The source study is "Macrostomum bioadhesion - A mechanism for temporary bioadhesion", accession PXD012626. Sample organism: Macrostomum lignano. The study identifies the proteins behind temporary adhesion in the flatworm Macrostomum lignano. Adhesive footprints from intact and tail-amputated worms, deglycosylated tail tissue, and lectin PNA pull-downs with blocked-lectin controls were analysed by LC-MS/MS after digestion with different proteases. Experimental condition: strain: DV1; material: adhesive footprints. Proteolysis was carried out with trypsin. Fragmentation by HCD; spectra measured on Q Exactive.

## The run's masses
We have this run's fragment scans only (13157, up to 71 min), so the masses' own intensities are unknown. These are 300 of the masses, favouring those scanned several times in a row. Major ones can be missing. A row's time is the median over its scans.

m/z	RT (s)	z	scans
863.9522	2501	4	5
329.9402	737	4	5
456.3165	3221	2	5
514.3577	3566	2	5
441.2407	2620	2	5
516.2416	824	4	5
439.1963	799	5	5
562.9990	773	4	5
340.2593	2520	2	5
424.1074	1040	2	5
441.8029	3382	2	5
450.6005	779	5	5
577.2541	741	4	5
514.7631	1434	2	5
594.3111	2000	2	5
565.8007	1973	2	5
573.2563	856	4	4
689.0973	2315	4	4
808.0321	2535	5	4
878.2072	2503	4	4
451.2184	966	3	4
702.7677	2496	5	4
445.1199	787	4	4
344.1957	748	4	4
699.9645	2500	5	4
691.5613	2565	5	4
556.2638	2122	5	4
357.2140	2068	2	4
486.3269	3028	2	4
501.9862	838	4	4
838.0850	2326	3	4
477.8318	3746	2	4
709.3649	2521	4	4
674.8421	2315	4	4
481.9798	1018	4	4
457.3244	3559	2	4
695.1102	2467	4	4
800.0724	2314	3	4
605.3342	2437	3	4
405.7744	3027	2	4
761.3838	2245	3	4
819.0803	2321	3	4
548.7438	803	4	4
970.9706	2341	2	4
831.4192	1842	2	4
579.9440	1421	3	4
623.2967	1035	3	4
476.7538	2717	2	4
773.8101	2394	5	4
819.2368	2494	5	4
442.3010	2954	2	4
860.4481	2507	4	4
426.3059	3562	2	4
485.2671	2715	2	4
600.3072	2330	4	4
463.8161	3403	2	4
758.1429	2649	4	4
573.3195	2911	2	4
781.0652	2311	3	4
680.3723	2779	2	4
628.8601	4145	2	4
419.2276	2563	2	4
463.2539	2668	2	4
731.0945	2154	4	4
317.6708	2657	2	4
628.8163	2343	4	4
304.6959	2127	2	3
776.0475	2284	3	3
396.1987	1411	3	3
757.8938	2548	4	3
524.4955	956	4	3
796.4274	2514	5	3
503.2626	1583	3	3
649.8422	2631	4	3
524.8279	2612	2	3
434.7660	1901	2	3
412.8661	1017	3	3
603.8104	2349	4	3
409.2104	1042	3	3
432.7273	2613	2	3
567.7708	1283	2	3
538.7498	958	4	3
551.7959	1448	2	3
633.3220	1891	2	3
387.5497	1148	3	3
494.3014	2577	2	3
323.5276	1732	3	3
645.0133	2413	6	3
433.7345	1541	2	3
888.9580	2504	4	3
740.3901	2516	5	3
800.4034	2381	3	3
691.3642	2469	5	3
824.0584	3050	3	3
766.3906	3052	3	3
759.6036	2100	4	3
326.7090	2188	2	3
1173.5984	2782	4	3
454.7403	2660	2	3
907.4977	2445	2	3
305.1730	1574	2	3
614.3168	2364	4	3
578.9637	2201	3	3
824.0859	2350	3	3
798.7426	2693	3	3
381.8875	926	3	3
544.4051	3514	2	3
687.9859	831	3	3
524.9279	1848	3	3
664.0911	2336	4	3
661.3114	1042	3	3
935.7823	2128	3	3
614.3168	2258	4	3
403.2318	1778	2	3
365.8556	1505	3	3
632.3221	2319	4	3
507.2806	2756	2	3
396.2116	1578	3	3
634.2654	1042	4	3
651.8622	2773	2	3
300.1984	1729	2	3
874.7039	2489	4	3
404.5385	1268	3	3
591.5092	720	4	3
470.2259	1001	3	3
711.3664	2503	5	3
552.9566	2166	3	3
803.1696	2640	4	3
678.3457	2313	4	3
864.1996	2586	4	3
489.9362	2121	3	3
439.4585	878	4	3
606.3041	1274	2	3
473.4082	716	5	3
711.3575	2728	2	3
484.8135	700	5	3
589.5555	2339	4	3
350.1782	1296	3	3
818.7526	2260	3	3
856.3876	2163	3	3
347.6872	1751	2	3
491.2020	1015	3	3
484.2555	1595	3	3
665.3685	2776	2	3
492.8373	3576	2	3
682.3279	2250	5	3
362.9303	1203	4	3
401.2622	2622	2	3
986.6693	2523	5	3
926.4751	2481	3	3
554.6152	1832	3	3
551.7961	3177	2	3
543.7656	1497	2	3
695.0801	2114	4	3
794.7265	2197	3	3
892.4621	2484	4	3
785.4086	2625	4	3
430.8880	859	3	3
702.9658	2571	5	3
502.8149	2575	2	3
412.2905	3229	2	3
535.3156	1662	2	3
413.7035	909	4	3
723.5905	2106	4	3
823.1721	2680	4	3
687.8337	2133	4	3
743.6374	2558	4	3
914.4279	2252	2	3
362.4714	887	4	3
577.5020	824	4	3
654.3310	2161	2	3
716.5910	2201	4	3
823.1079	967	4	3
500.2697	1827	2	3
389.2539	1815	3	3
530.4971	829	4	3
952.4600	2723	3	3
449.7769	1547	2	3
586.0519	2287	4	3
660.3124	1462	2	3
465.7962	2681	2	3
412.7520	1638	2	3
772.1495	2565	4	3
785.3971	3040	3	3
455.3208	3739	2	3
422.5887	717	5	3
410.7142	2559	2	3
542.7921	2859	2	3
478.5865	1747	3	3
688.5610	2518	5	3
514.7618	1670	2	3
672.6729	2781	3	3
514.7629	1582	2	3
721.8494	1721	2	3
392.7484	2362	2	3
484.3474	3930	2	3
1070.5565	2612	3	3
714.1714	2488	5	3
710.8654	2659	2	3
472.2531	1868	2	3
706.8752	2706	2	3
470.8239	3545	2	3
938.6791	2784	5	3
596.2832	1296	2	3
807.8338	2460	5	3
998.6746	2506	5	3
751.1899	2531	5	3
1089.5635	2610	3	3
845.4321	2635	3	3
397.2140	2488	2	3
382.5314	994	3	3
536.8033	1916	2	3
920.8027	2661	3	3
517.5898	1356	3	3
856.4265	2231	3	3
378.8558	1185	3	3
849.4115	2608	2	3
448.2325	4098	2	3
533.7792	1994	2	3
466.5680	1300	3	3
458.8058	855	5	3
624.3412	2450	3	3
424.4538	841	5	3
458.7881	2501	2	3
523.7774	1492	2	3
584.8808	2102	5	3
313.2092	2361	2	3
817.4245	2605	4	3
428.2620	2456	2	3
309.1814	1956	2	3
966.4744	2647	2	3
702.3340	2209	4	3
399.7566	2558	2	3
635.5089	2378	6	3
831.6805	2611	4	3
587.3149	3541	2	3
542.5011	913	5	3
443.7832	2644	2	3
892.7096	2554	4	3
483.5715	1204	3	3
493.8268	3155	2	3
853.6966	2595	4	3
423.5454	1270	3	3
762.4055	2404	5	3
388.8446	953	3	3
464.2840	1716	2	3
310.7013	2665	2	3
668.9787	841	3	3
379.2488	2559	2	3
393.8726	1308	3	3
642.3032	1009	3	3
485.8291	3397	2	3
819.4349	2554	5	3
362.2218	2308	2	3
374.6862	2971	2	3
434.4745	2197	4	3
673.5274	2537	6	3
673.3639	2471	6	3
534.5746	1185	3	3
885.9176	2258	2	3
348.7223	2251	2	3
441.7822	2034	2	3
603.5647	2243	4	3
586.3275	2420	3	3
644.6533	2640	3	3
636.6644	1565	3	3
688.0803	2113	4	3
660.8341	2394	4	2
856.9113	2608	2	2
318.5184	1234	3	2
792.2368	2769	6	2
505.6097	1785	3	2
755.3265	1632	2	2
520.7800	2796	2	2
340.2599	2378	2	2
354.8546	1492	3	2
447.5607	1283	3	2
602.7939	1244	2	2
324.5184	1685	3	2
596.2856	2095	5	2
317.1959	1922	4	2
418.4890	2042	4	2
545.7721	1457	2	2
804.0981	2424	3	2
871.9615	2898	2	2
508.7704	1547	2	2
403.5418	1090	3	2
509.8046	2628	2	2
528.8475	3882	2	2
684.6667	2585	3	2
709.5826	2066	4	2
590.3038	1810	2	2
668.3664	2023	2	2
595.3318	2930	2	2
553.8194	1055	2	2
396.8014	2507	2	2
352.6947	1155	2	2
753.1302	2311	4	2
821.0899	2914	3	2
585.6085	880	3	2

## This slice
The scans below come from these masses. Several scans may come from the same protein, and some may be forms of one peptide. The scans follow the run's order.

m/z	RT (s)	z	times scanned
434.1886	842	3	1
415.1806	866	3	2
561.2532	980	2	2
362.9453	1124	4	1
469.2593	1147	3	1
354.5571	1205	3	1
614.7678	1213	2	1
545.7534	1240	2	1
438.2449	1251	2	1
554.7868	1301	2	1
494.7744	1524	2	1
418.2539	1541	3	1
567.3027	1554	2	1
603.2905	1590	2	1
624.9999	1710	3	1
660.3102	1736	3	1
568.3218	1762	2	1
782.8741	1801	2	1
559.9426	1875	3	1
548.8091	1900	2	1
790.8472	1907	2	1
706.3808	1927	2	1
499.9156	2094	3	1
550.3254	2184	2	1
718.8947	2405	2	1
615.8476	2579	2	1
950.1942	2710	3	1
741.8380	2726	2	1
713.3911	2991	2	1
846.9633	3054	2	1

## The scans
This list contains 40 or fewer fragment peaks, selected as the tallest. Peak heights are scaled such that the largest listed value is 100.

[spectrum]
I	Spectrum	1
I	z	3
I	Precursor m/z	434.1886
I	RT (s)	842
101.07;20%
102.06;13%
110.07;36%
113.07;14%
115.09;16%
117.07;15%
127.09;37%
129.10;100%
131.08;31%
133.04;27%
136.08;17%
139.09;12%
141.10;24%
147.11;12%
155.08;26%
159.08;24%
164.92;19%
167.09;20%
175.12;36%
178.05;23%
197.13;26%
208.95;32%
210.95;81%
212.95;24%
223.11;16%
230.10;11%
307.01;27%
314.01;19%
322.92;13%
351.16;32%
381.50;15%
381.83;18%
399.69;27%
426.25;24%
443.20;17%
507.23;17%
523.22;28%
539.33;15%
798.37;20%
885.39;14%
Proposed peptide: TGPC[Carbamidomethyl]SPH[Carbamidomethyl]ATC[Carbamidomethyl]R, probability 0.90
Fragment matches: y1 +R = 175.12; y4 +ATC[Carbamidomethyl] = 507.23; y5^2 +H[Carbamidomethyl] = 351.16; y6 +P = 798.37; y6^2 = 399.69; y7 +S = 885.39; y7^2 = 443.20; y8^2 +C[Carbamidomethyl] = 523.22; y9^3 +P = 381.50; b2 +TG = 159.08; a2 = 131.08; Imm-H = 110.07; Imm-C(cam) = 133.04; y9^3 13C = 381.83

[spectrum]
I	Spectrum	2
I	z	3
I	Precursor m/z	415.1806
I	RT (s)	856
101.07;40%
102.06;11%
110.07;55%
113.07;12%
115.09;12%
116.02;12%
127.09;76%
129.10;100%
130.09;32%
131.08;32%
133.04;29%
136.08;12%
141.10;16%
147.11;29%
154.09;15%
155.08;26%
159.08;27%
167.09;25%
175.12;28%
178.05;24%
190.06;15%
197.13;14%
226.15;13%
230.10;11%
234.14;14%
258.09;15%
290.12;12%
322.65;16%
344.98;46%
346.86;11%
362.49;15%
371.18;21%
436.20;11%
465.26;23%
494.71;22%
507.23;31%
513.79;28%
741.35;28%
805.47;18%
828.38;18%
Compared with scan 1, this peptide measures about 57.02 Da lighter. The peaks in common include that scan's b2, y1 and y4. Shifted by that mass, divided by the ion's charge: scan 1's y5^2 to 322.65, y6 to 741.35, y6^2 to 371.18, y7 to 828.38, y8^2 to 494.71.
Proposed peptide: TGPC[Carbamidomethyl]SPHATC[Carbamidomethyl]R, probability 0.99
Fragment matches: y1 +R = 175.12; y3 +TC[Carbamidomethyl] = 436.20; y4 +A = 507.23; y5^2 +H = 322.65; y6 +P = 741.35; y6^2 = 371.18; y7 +S = 828.38; y8^2 +C[Carbamidomethyl] = 494.71; y9^3 +P = 362.49; b2 +TG = 159.08; a2 = 131.08; Imm-H = 110.07; Imm-C(cam) = 133.04

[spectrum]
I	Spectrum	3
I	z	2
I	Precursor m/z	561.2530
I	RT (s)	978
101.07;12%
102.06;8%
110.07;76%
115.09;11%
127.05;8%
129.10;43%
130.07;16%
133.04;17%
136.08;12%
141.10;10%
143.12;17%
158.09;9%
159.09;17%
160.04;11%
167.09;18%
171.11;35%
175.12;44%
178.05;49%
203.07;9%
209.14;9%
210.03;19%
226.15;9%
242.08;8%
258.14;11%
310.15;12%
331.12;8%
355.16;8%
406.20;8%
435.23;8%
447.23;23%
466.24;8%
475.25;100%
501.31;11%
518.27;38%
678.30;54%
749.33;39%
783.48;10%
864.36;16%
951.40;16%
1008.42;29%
Proposed peptide: LGSDAC[Carbamidomethyl]ASNAR, probability 0.99
Fragment matches: y1 +R = 175.12; y4 +SNA = 447.23; y5 +A = 518.27; y6 +C[Carbamidomethyl] = 678.30; y7 +A = 749.33; y8 +D = 864.36; y9 +S = 951.40; y10 +G = 1008.42; b2 +LG = 171.11; b3 +S = 258.14; y1-NH3 = 158.09; b4-H2O = 355.16; a2 = 143.12; GSDA internal = 331.12; Imm-C(cam) = 133.04

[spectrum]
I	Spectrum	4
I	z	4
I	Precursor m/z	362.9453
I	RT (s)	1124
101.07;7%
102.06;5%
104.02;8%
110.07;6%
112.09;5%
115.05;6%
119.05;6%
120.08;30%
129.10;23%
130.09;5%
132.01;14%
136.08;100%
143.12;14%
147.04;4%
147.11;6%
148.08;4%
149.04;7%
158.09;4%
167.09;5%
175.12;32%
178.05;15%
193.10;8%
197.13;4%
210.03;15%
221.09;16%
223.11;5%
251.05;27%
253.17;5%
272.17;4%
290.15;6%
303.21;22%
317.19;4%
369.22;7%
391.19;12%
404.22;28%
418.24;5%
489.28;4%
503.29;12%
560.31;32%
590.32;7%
Proposed peptide: GGIRPSYQTADKR, probability 0.95
Fragment matches: y1 +R = 175.12; y2 +K = 303.21; y3 +D = 418.24; y4 +A = 489.28; y5 +T = 590.32; b2 +GG = 115.05; y1-NH3 = 158.09; Imm-Q = 101.07; Imm-R-NH3 = 112.09; Imm-Y = 136.08

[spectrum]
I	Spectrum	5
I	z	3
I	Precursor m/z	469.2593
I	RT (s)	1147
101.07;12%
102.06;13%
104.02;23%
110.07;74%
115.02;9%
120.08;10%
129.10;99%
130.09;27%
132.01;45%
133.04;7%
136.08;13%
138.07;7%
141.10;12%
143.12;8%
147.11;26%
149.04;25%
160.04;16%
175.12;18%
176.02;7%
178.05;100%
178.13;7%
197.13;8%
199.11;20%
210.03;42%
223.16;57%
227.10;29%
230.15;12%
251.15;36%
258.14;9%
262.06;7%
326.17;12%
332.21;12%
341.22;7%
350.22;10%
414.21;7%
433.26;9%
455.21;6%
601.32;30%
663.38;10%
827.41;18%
Proposed peptide: HIVTKPEPEVEK, probability 0.90
Fragment matches: y1 +K = 147.11; y5 = 601.32; y7 +PE = 827.41; y7^2 = 414.21; b2 +HI = 251.15; b3 +V = 350.22; y1-H2O = 129.10; y1-NH3 = 130.09; y2-H2O = 258.14; b3-H2O = 332.21; b4-H2O = 433.26; a2 = 223.16; PEV internal = 326.17; EPEV internal = 455.21; Imm-E = 102.06; Imm-H = 110.07

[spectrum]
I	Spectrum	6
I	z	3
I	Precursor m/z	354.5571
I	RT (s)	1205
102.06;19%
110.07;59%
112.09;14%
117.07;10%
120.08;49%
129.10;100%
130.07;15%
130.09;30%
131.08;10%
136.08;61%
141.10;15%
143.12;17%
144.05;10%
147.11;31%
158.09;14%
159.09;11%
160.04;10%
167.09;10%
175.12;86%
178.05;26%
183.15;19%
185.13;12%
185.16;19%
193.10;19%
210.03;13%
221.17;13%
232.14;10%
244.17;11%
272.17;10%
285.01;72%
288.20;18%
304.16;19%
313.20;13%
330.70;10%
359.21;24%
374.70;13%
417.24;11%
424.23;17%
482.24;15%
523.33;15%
Proposed peptide: [Carbamidomethyl]-RVPIHGVVK, probability 0.40
Fragment matches: y1 +K = 147.11; b2 +[Carbamidomethyl]-RV = 313.20; b4 +PI = 523.33; b5^2 +H = 330.70; b6^2 +G = 359.21; y1-H2O = 129.10; y1-NH3 = 130.09; Imm-H = 110.07; Imm-R-NH3 = 112.09

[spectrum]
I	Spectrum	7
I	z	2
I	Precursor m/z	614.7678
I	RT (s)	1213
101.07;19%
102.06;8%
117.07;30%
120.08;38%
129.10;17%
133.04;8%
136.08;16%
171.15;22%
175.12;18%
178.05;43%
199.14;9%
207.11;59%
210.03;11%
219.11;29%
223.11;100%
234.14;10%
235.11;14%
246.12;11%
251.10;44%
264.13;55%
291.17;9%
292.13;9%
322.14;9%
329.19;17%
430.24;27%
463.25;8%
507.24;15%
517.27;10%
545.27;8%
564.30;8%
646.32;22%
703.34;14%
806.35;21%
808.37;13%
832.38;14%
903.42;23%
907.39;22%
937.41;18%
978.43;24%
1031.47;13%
Proposed peptide: SYATC[Carbamidomethyl]TDTPGR, probability 0.99
Fragment matches: y1 +R = 175.12; y3 +PG = 329.19; y4 +T = 430.24; y5 +D = 545.27; y6 +T = 646.32; y7 +C[Carbamidomethyl] = 806.35; y8 +T = 907.39; y9 +A = 978.43; b2 +SY = 251.10; b3 +A = 322.14; y5-H2O^2 = 264.13; a2 = 223.11; YA-CO internal = 207.11; YA internal = 235.11; Imm-C(cam) = 133.04; Imm-Y = 136.08

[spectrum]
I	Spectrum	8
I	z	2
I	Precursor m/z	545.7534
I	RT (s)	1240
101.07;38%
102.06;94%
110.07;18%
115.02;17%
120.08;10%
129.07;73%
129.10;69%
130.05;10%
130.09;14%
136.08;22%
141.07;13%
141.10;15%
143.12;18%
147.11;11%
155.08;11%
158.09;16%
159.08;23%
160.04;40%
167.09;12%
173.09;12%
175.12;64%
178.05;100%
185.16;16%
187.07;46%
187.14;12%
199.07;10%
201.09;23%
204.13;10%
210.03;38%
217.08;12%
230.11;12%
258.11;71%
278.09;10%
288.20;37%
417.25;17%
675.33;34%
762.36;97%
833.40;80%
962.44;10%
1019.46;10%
Proposed peptide: AGEASEEELR, probability 0.99
Fragment matches: y1 +R = 175.12; y2 +L = 288.20; y3 +E = 417.25; y5 +EE = 675.33; y6 +S = 762.36; y7 +A = 833.40; y8 +E = 962.44; y9 +G = 1019.46; b2 +AG = 129.07; b3 +E = 258.11; y1-NH3 = 158.09; a2 = 101.07; a3 = 230.11; AS-H2O internal = 141.07; AS internal = 159.08; EA-CO internal = 173.09; GE internal = 187.07; SE-H2O internal = 199.07; EA internal = 201.09; SE internal = 217.08; Imm-E = 102.06

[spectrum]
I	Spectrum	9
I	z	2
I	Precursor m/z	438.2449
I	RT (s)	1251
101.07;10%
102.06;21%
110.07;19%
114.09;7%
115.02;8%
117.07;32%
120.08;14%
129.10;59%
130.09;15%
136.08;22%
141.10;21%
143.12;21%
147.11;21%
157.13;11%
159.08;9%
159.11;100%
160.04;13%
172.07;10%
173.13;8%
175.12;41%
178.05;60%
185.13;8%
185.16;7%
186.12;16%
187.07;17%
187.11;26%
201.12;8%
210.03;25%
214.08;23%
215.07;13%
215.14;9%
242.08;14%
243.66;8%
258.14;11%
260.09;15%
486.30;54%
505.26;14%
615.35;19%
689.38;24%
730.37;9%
Proposed peptide: SVAISAAEK, probability 0.95
Fragment matches: y1 +K = 147.11; y5 = 505.26; y7 +AI = 689.38; b2 +SV = 187.11; b3 +A = 258.14; y1-H2O = 129.10; y1-NH3 = 130.09; a2 = 159.11; Imm-E = 102.06

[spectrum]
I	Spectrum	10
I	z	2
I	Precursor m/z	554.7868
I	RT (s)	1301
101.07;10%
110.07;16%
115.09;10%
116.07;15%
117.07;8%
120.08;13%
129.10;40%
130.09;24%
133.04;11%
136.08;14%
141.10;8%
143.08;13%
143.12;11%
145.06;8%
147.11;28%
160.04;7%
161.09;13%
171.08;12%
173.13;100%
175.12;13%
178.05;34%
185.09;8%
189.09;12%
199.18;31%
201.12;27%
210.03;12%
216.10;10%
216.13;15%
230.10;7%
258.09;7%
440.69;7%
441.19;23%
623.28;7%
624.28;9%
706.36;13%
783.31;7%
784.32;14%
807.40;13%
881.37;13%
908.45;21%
Proposed peptide: SLTTC[Carbamidomethyl]TQAVK, probability 0.90
Fragment matches: y1 +K = 147.11; y6 = 706.36; y7 +T = 807.40; y8 +T = 908.45; b2 +SL = 201.12; y1-H2O = 129.10; y1-NH3 = 130.09; a2 = 173.13; Imm-Q = 101.07; Imm-C(cam) = 133.04

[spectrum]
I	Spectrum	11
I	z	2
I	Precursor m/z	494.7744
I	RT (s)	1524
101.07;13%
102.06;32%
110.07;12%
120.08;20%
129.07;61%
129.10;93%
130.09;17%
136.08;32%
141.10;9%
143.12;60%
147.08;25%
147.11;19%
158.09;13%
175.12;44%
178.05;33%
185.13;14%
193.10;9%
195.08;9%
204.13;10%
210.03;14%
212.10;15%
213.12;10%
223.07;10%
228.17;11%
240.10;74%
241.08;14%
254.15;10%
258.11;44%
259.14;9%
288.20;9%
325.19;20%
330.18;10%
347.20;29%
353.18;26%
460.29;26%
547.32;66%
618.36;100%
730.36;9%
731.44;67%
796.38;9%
Proposed peptide: EQIASIATR, probability 0.99
Fragment matches: y1 +R = 175.12; y3 +AT = 347.20; y4 +I = 460.29; y5 +S = 547.32; y6 +A = 618.36; y7 +I = 731.44; b2 +EQ = 258.11; y1-NH3 = 158.09; y2-NH3 = 259.14; y3-NH3 = 330.18; b2-H2O = 240.10; b2-NH3 = 241.08; b3-H2O = 353.18; a1 = 102.06; IA internal = 185.13; Imm-Q = 101.07

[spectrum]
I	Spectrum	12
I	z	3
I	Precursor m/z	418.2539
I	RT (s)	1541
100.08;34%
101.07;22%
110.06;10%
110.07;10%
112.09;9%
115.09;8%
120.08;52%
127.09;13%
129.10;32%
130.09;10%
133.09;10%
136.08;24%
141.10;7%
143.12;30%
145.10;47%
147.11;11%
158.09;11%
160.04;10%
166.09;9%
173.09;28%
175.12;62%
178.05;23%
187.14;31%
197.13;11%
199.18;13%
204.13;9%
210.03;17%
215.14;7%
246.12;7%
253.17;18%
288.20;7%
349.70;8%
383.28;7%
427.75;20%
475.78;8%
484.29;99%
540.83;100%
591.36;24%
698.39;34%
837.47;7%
Proposed peptide: ATIIRPNQALR, probability 0.99
Fragment matches: y1 +R = 175.12; y2 +L = 288.20; y6 = 698.39; y6^2 = 349.70; y7^2 +R = 427.75; y8^2 +I = 484.29; y9^2 +I = 540.83; y10^2 +T = 591.36; b2 +AT = 173.09; y1-NH3 = 158.09; y7-NH3 = 837.47; y8-NH3^2 = 475.78; a2 = 145.10; TI-CO internal = 187.14; TI-H2O internal = 197.13; TI internal = 215.14; IIR internal = 383.28; Imm-Q = 101.07; Imm-R-NH3 = 112.09

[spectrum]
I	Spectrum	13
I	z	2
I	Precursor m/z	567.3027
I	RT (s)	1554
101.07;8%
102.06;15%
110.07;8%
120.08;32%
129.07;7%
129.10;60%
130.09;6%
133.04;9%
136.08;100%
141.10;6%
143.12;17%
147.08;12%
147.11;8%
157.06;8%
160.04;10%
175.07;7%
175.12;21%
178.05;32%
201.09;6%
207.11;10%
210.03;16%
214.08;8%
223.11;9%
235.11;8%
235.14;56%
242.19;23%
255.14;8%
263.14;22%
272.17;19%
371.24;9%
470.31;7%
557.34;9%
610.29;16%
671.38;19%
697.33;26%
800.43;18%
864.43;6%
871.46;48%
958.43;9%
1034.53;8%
Proposed peptide: VYAENSVVPR, probability 0.99
Fragment matches: y1 +R = 175.12; y2 +P = 272.17; y3 +V = 371.24; y4 +V = 470.31; y5 +S = 557.34; y6 +N = 671.38; y7 +E = 800.43; y8 +A = 871.46; y9 +Y = 1034.53; b2 +VY = 263.14; y2-NH3 = 255.14; a2 = 235.14; AE internal = 201.09; YA-CO internal = 207.11; YA internal = 235.11; Imm-E = 102.06; Imm-Y = 136.08

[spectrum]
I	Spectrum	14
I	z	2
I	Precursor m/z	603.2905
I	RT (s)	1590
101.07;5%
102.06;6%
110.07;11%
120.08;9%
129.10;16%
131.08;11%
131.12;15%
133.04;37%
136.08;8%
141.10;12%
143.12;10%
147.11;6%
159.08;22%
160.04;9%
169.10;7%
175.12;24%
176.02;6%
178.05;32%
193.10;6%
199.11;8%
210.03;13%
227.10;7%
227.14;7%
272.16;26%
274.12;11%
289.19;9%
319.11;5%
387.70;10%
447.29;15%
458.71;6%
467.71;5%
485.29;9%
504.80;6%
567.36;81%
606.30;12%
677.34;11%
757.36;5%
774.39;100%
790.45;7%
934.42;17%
Proposed peptide: SALC[Carbamidomethyl]PAGTIC[Carbamidomethyl]R, probability 0.99
Fragment matches: y1 +R = 175.12; y5 = 606.30; y6 +A = 677.34; y7 +P = 774.39; y7^2 = 387.70; y8 +C[Carbamidomethyl] = 934.42; y8^2 = 467.71; b2 +SA = 159.08; b3 +L = 272.16; y7-NH3 = 757.36; y8-H2O^2 = 458.71; a2 = 131.08; Imm-C(cam) = 133.04

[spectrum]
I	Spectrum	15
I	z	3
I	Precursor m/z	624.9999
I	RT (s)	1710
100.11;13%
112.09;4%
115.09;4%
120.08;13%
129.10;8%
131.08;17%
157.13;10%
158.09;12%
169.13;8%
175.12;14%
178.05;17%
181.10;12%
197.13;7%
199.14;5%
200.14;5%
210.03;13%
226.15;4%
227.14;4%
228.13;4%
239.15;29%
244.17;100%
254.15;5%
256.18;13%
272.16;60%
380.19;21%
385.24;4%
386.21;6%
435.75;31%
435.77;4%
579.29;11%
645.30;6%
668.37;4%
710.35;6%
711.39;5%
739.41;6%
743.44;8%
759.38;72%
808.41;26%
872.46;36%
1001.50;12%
Proposed peptide: VRPVSEAFDAASVRPNR picked at isotope +2, probability 0.90
Fragment matches: y1 +R = 175.12; y3 +PN = 386.21; y8^2 = 435.75; y13^2 = 710.35; y15^2 +PV = 808.41; b2 +VR = 256.18; b6 = 668.37; b7 +A = 739.41; b9 +FD = 1001.50; y1-NH3 = 158.09; y6-NH3 = 711.39; b2-NH3 = 239.15; b2-NH3^2 = 120.08; Imm-R-NH3 = 112.09

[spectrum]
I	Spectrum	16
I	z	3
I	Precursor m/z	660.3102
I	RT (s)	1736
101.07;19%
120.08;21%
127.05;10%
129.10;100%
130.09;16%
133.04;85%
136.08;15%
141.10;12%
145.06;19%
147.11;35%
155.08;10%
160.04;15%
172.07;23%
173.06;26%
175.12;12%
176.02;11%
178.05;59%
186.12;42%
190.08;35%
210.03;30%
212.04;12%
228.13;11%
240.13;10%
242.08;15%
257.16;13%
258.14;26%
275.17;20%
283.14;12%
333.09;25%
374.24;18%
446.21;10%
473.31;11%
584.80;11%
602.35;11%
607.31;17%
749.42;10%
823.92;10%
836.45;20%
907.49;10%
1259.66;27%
Proposed peptide: DGC[Carbamidomethyl]SDGKPTGPASFEVVQK, probability 0.99
Fragment matches: y1 +K = 147.11; y2 +Q = 275.17; y3 +V = 374.24; y4 +V = 473.31; y5 +E = 602.35; y6 +F = 749.42; y7 +S = 836.45; y8 +A = 907.49; y12 = 1259.66; y16^2 = 823.92; b2 +DG = 173.06; b3 +C[Carbamidomethyl] = 333.09; y1-H2O = 129.10; y1-NH3 = 130.09; y2-H2O = 257.16; y2-NH3 = 258.14; a2 = 145.06; Imm-Q = 101.07; Imm-F = 120.08; Imm-C(cam) = 133.04

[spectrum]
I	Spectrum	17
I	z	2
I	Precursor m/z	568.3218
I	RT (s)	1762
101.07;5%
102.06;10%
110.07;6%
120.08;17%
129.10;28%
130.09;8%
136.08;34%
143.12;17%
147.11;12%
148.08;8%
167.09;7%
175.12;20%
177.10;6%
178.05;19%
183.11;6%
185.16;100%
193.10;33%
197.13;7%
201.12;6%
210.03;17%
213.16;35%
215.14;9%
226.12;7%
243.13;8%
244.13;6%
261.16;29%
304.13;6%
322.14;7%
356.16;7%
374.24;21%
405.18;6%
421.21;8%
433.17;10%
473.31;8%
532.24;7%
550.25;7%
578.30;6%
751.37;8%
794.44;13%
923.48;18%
Proposed peptide: VLEGTYVINK, probability 0.99
Fragment matches: y1 +K = 147.11; y2 +N = 261.16; y3 +I = 374.24; y4 +V = 473.31; y7 +GTY = 794.44; y8 +E = 923.48; b2 +VL = 213.16; y1-H2O = 129.10; y1-NH3 = 130.09; y2-NH3 = 244.13; a2 = 185.16; LE-CO internal = 215.14; LE internal = 243.13; GTY-H2O internal = 304.13; GTY internal = 322.14; GTYV internal = 421.21; Imm-E = 102.06; Imm-Y = 136.08

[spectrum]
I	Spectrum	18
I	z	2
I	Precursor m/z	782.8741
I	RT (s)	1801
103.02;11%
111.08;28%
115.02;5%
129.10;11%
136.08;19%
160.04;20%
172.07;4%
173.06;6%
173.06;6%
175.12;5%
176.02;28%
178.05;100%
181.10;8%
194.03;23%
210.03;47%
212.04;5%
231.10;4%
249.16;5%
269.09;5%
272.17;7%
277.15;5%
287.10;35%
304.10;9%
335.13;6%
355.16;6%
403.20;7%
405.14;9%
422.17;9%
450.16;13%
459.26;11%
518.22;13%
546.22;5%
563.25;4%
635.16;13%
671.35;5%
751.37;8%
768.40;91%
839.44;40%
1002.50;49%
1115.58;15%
Proposed peptide: DGNYLYAPPSSQPR, probability 0.99
Fragment matches: y1 +R = 175.12; y2 +P = 272.17; y6 = 671.35; y7 +P = 768.40; y8 +A = 839.44; y9 +Y = 1002.50; y10 +L = 1115.58; b2 +DG = 173.06; b3 +N = 287.10; b4 +Y = 450.16; b5 +L = 563.25; y7-NH3 = 751.37; b3-H2O = 269.09; b5-NH3 = 546.22; a4 = 422.17; GN internal = 172.07; YL-CO internal = 249.16; YL internal = 277.15; GNY internal = 335.13; Imm-Y = 136.08

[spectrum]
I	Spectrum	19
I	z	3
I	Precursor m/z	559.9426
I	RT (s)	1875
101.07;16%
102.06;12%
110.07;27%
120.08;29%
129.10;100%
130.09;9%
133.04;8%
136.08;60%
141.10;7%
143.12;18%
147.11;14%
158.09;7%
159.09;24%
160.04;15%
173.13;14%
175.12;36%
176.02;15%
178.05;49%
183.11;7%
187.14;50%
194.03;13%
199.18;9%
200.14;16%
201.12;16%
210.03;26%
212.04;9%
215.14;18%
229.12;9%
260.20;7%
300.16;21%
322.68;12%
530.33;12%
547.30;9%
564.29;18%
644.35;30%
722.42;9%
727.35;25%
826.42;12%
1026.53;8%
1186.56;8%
Proposed peptide: [Carbamidomethyl]-VPTHC[Carbamidomethyl]SLVYNFQR, probability 0.50; else VPTH[Carbamidomethyl]C[Carbamidomethyl]SLVYNFQR, probability 0.20
The site of the modification is ambiguous.
Fragment matches for the leading candidate: y1 +R = 175.12; y4 +NFQ = 564.29; y5 +Y = 727.35; y6 +V = 826.42; y8 +SL = 1026.53; y9 +C[Carbamidomethyl] = 1186.56; y1-NH3 = 158.09; a1 = 129.10; SL-CO internal = 173.13; SL-H2O internal = 183.11; SL internal = 201.12; Imm-Q = 101.07; Imm-H = 110.07; Imm-F = 120.08; Imm-C(cam) = 133.04; Imm-Y = 136.08

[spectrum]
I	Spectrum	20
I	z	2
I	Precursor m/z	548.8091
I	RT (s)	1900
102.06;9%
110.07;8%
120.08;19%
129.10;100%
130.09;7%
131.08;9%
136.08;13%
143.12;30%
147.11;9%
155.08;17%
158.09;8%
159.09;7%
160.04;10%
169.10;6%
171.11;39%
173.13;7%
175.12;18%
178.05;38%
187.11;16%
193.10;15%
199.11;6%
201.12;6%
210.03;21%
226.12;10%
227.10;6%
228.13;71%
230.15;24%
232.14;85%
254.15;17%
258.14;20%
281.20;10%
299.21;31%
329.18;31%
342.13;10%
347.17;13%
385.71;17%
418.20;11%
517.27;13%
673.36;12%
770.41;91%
Proposed peptide: GLGVPGVVAN[Deamidated]GR, probability 0.99
Fragment matches: y1 +R = 175.12; y2 +G = 232.14; y3 +N[Deamidated] = 347.17; y4 +A = 418.20; y5 +V = 517.27; y7 +GV = 673.36; y8 +P = 770.41; y8^2 = 385.71; b2 +GL = 171.11; b3 +G = 228.13; y1-NH3 = 158.09; a2 = 143.12; PG internal = 155.08; GVP internal = 254.15

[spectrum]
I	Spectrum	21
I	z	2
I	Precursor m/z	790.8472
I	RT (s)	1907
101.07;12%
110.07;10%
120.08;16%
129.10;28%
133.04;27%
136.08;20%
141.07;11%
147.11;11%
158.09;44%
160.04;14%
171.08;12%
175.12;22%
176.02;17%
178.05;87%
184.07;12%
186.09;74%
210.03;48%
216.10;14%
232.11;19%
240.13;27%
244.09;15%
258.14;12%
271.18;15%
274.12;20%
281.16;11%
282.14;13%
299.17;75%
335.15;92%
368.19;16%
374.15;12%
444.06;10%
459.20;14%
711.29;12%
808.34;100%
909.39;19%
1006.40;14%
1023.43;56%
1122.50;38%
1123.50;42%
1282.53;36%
Proposed peptide: NALC[Carbamidomethyl]VNTPGGFDC[Carbamidomethyl]R, probability 0.99
Fragment matches: y1 +R = 175.12; y2 +C[Carbamidomethyl] = 335.15; y6 = 711.29; y7 +P = 808.34; y8 +T = 909.39; y9 +N = 1023.43; y10 +V = 1122.50; y11 +C[Carbamidomethyl] = 1282.53; b2 +NA = 186.09; b3 +L = 299.17; b4 +C[Carbamidomethyl] = 459.20; y9-NH3 = 1006.40; b3-H2O = 281.16; b3-NH3 = 282.14; a2 = 158.09; a3 = 271.18; NT internal = 216.10; LC[Carbamidomethyl] internal = 274.12; C[Carbamidomethyl]VN internal = 374.15; Imm-F = 120.08; Imm-C(cam) = 133.04; y10 13C = 1123.50

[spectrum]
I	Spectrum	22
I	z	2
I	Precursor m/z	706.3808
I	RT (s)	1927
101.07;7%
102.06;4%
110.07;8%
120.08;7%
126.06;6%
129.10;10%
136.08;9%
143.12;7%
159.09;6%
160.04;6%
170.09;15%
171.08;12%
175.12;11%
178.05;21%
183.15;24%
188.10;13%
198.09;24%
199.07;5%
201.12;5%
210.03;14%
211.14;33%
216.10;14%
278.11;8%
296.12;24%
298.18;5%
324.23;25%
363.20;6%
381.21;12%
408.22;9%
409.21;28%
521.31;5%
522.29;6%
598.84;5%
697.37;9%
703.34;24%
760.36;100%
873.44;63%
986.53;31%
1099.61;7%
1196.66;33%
Proposed peptide: QSPLLLGPNESTR, probability 0.99
Fragment matches: y1 +R = 175.12; y3 +ST = 363.20; y6 +PNE = 703.34; y7 +G = 760.36; y8 +L = 873.44; y9 +L = 986.53; y10 +L = 1099.61; y11 +P = 1196.66; y11^2 = 598.84; b2 +QS = 216.10; b2-H2O = 198.09; b2-NH3 = 199.07; b3-NH3 = 296.12; b4-H2O = 408.22; b4-NH3 = 409.21; b5-H2O = 521.31; b5-NH3 = 522.29; a1 = 101.07; a2 = 188.10; parent-H2O^2 = 697.37; PL-CO internal = 183.15; PL internal = 211.14; SPL internal = 298.18; PLL internal = 324.23; Imm-E = 102.06

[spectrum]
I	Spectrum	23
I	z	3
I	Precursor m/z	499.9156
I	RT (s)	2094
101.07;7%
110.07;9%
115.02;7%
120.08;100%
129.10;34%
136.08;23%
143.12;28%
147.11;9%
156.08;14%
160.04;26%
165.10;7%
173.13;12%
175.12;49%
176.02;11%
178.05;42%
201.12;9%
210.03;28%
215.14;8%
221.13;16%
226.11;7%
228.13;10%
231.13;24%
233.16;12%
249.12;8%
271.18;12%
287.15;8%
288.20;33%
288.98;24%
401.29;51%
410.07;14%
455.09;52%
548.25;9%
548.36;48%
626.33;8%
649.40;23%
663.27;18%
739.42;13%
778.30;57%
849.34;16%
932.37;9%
Proposed peptide: FREDDDATFILR, probability 0.99
Fragment matches: y1 +R = 175.12; y2 +L = 288.20; y3 +I = 401.29; y4 +F = 548.36; y5 +T = 649.40; b4 = 548.25; b5 +D = 663.27; b6 +D = 778.30; b7 +A = 849.34; y2-NH3 = 271.18; b2-NH3 = 287.15; b8-H2O = 932.37; TF-CO internal = 221.13; TF internal = 249.12; Imm-F = 120.08

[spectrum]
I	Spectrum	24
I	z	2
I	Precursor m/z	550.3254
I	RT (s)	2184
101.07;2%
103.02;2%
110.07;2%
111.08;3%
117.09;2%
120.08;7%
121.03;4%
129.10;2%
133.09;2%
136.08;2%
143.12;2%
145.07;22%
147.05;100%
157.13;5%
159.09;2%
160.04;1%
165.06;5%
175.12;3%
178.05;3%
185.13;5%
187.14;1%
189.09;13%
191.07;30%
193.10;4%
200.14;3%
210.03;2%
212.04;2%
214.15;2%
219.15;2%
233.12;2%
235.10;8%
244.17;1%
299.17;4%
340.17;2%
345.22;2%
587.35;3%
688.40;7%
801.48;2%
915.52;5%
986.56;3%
Proposed peptide: IANLTLEGLR, probability 0.90
Fragment matches: y1 +R = 175.12; y3 +GL = 345.22; y5 +LE = 587.35; y6 +T = 688.40; y7 +L = 801.48; y8 +N = 915.52; y9 +A = 986.56; b2 +IA = 185.13; b3 +N = 299.17; a2 = 157.13

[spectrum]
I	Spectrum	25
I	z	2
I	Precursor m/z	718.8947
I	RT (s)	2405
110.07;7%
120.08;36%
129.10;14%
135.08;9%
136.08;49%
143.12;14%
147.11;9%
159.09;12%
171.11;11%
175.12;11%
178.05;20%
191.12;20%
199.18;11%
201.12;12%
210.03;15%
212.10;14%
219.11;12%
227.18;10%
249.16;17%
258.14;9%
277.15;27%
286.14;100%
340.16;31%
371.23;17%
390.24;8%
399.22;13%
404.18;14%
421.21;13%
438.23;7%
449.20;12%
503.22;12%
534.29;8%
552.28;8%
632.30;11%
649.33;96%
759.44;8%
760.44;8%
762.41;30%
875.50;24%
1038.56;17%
Proposed peptide: LGDLYLLPNQYK, probability 0.99
Fragment matches: y1 +K = 147.11; y3 +QY = 438.23; y4 +N = 552.28; y5 +P = 649.33; y6 +L = 762.41; y7 +L = 875.50; y8 +Y = 1038.56; b2 +LG = 171.11; b3 +D = 286.14; b4 +L = 399.22; y1-H2O = 129.10; y3-NH3 = 421.21; y5-NH3 = 632.30; a2 = 143.12; a3 = 258.14; a4 = 371.23; LL-CO internal = 199.18; PN internal = 212.10; LL internal = 227.18; LY-CO internal = 249.16; LY internal = 277.15; PNQ internal = 340.16; LYL internal = 390.24; GDLY internal = 449.20; PNQY internal = 503.22; Imm-Y = 136.08

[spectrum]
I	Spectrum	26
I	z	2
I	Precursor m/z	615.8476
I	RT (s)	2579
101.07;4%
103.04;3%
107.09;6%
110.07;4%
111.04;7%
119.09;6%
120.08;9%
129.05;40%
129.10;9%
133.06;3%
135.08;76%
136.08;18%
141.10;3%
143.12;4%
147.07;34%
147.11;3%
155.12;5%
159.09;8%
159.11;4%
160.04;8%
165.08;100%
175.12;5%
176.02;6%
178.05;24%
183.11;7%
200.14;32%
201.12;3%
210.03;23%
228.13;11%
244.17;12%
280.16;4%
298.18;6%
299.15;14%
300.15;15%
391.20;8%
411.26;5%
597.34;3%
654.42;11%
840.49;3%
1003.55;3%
Proposed peptide: NLYWPVTLPK, probability 0.98
Fragment matches: y1 +K = 147.11; y2 +P = 244.17; y6 = 654.42; y7 +W = 840.49; y8 +Y = 1003.55; b2 +NL = 228.13; b3 +Y = 391.20; y1-H2O = 129.10; a2 = 200.14; Imm-Y = 136.08; Imm-W = 159.09

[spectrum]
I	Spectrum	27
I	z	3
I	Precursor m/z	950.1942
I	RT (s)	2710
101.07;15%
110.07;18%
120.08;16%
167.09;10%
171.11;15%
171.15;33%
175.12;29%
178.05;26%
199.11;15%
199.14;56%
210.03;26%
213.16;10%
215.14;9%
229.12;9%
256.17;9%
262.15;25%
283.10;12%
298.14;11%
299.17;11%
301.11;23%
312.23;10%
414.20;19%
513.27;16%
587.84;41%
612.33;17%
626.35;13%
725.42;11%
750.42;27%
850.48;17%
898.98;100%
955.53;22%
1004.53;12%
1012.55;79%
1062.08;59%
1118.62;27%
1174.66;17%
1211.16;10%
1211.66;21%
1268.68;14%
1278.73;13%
Proposed peptide: VVLDGQLVNLPAEPLDSAGRPLGFTIR picked at isotope +1, probability 0.90
Fragment matches: y1 +R = 175.12; y11 = 1174.66; y11^2 = 587.84; y14^2 +PLD = 750.42; y17^2 +PAE = 898.98; y18^2 +L = 955.53; y19^2 +N = 1012.55; y20^2 +V = 1062.08; y21^2 +L = 1118.62; y23^2 +GQ = 1211.16; y24^2 +D = 1268.68; b2 +VV = 199.14; b3 +L = 312.23; b6 +DGQ = 612.33; b7 +L = 725.42; a2 = 171.15; LG internal = 171.11; VL internal = 213.16; TI internal = 215.14; LD internal = 229.12; PAE internal = 298.14; GQL internal = 299.17; DGQ internal = 301.11; LDGQ internal = 414.20; Imm-Q = 101.07; Imm-F = 120.08; y23^2 13C = 1211.66

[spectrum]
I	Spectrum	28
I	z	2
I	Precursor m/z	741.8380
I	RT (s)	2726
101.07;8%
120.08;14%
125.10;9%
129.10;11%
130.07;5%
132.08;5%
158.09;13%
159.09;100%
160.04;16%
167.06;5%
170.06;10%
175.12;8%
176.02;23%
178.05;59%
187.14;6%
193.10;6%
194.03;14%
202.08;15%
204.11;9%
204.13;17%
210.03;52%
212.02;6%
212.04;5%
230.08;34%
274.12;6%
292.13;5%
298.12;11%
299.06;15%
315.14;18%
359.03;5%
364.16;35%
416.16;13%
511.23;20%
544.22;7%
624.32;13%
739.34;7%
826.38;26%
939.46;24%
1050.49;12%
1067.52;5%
Proposed peptide: [Carbamidomethyl]-GDWQLSDLFC[Carbamidomethyl]GK, probability 0.70
Fragment matches: y2 +GK = 204.13; y3 +C[Carbamidomethyl] = 364.16; y4 +F = 511.23; y5 +L = 624.32; y6 +D = 739.34; y7 +S = 826.38; y8 +L = 939.46; y9 +Q = 1067.52; b2 +[Carbamidomethyl]-GD = 230.08; b3 +W = 416.16; b4 +Q = 544.22; y1-H2O = 129.10; y9-NH3 = 1050.49; a2 = 202.08; WQ internal = 315.14; Imm-Q = 101.07; Imm-F = 120.08; Imm-W = 159.09

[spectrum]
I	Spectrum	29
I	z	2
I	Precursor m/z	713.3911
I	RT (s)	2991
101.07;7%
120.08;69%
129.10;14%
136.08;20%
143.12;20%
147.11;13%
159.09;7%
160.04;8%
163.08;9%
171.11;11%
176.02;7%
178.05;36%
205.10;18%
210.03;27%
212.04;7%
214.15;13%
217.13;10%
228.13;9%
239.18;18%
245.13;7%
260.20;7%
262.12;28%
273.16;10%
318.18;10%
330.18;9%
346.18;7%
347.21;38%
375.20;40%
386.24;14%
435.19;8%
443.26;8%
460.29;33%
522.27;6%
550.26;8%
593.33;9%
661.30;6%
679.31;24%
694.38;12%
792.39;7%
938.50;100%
Proposed peptide: LGFGIPFTGFEIK, probability 0.98
Fragment matches: y1 +K = 147.11; y2 +I = 260.20; y5 +GFE = 593.33; y6 +T = 694.38; y8 +PF = 938.50; b2 +LG = 171.11; b3 +F = 318.18; b4 +G = 375.20; y1-H2O = 129.10; a2 = 143.12; a4 = 347.21; GF internal = 205.10; PF-CO internal = 217.13; PF internal = 245.13; GFG internal = 262.12; PFT internal = 346.18; TGFE internal = 435.19; PFTGF internal = 550.26; PFTGFE internal = 679.31; Imm-F = 120.08

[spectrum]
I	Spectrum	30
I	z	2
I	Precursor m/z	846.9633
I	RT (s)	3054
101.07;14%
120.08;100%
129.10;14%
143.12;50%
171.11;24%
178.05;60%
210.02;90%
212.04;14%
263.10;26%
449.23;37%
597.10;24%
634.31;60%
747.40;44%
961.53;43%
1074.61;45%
Proposed peptide: GLFDSVLLTLGQAGSSK, probability 0.90
Fragment matches: y5 = 449.23; y7 +GQ = 634.31; y8 +L = 747.40; y10 +LT = 961.53; y11 +L = 1074.61; b2 +GL = 171.11; y1-H2O = 129.10; a2 = 143.12; FD internal = 263.10; Imm-Q = 101.07; Imm-F = 120.08

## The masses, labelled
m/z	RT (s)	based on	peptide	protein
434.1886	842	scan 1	TGPC[Carbamidomethyl]SPH[Carbamidomethyl]ATC[Carbamidomethyl]R	Uncharacterized protein (A0A267GDJ0)
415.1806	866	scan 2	TGPC[Carbamidomethyl]SPHATC[Carbamidomethyl]R	Uncharacterized protein (A0A267GDJ0)
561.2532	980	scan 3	LGSDAC[Carbamidomethyl]ASNAR	Uncharacterized protein (A0A267GDJ0)
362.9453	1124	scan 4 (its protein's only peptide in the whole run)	GGIRPSYQTADKR	Trichohyalin-plectin-homology domain-containing protein (A0A267FZU5) (rests on one peptide)
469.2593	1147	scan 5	HIVTKPEPEVEK	VWFD domain-containing protein (A0A267GUZ7)
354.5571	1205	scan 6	[Carbamidomethyl]-RVPIHGVVK (only a guess)	VWFD domain-containing protein (A0A267GUZ7), if the peptide is right
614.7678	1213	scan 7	SYATC[Carbamidomethyl]TDTPGR	Uncharacterized protein (A0A267GDJ0)
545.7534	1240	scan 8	AGEASEEELR	60S ribosomal protein L13 (A0A267GDA5)
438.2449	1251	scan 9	SVAISAAEK	VWFD domain-containing protein (A0A267GUZ7)
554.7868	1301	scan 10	SLTTC[Carbamidomethyl]TQAVK	Uncharacterized protein (A0A267GDJ0)
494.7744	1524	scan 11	EQIASIATR	Uncharacterized protein (A0A267GDJ0)
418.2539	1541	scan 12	ATIIRPNQALR	Major vault protein (A0A1I8JD39)
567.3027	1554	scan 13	VYAENSVVPR	VWFD domain-containing protein (A0A267GUZ7)
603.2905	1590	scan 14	SALC[Carbamidomethyl]PAGTIC[Carbamidomethyl]R	Uncharacterized protein (A0A267GDJ0)
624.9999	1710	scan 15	VRPVSEAFDAASVRPNR picked at isotope +2	VWFD domain-containing protein (A0A267GUZ7)
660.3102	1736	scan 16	DGC[Carbamidomethyl]SDGKPTGPASFEVVQK	Uncharacterized protein (A0A267GDJ0)
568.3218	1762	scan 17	VLEGTYVINK	Uncharacterized protein (A0A267GDJ0)
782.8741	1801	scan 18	DGNYLYAPPSSQPR	Uncharacterized protein (A0A267GDJ0)
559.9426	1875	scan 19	[Carbamidomethyl]-VPTHC[Carbamidomethyl]SLVYNFQR (uncertain)	Uncharacterized protein (A0A267GDJ0), if the peptide is right
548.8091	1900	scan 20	GLGVPGVVAN[Deamidated]GR	Uncharacterized protein (A0A267GDJ0)
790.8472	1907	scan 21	NALC[Carbamidomethyl]VNTPGGFDC[Carbamidomethyl]R	Uncharacterized protein (A0A267GDJ0)
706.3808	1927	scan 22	QSPLLLGPNESTR	Uncharacterized protein (A0A267GDJ0)
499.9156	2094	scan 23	FREDDDATFILR	Uncharacterized protein (A0A267GDJ0)
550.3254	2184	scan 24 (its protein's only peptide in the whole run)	IANLTLEGLR	Uncharacterized protein (A0A267EPZ4) (rests on one peptide)
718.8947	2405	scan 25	LGDLYLLPNQYK	Uncharacterized protein (A0A267GDJ0)
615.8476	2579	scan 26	NLYWPVTLPK	VWFD domain-containing protein (A0A267GUZ7)
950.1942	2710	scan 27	VVLDGQLVNLPAEPLDSAGRPLGFTIR picked at isotope +1	Uncharacterized protein (A0A267GDJ0)
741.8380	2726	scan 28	[Carbamidomethyl]-GDWQLSDLFC[Carbamidomethyl]GK (uncertain)	Uncharacterized protein (A0A267GDJ0), if the peptide is right
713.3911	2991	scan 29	LGFGIPFTGFEIK	VWFD domain-containing protein (A0A267GUZ7)
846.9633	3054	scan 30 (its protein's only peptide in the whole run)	GLFDSVLLTLGQAGSSK	Dynein axonemal heavy chain 7 (A0A1I8J266) (rests on one peptide)

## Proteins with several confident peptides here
- Scans 1, 2, 3, 7, 10, 11, 14, 16, 17, 18, 20, 21, 22, 23, 25 and 27: 15 peptides of Uncharacterized protein (BOX15_Mlig025420g2, A0A267GDJ0). These scans cover residues 72-83, 149-157, 171-183, 302-313, 503-516, 858-867, 975-984, 1132-1143, 1263-1281, 1315-1341, 1662-1672, 1796-1806, 2533-2543, 2875-2888 and 3256-3266 of its 4265 residues. Scans 19 and 28 may belong here too.
- Scans 5, 9, 13, 15, 26 and 29: 6 peptides of VWFD domain-containing protein (BOX15_Mlig026350g1, A0A267GUZ7). These scans cover residues 1060-1069, 1176-1185, 2288-2296, 2747-2759, 3133-3144 and 6124-6140 of its 7972 residues. Scan 6 may belong here too.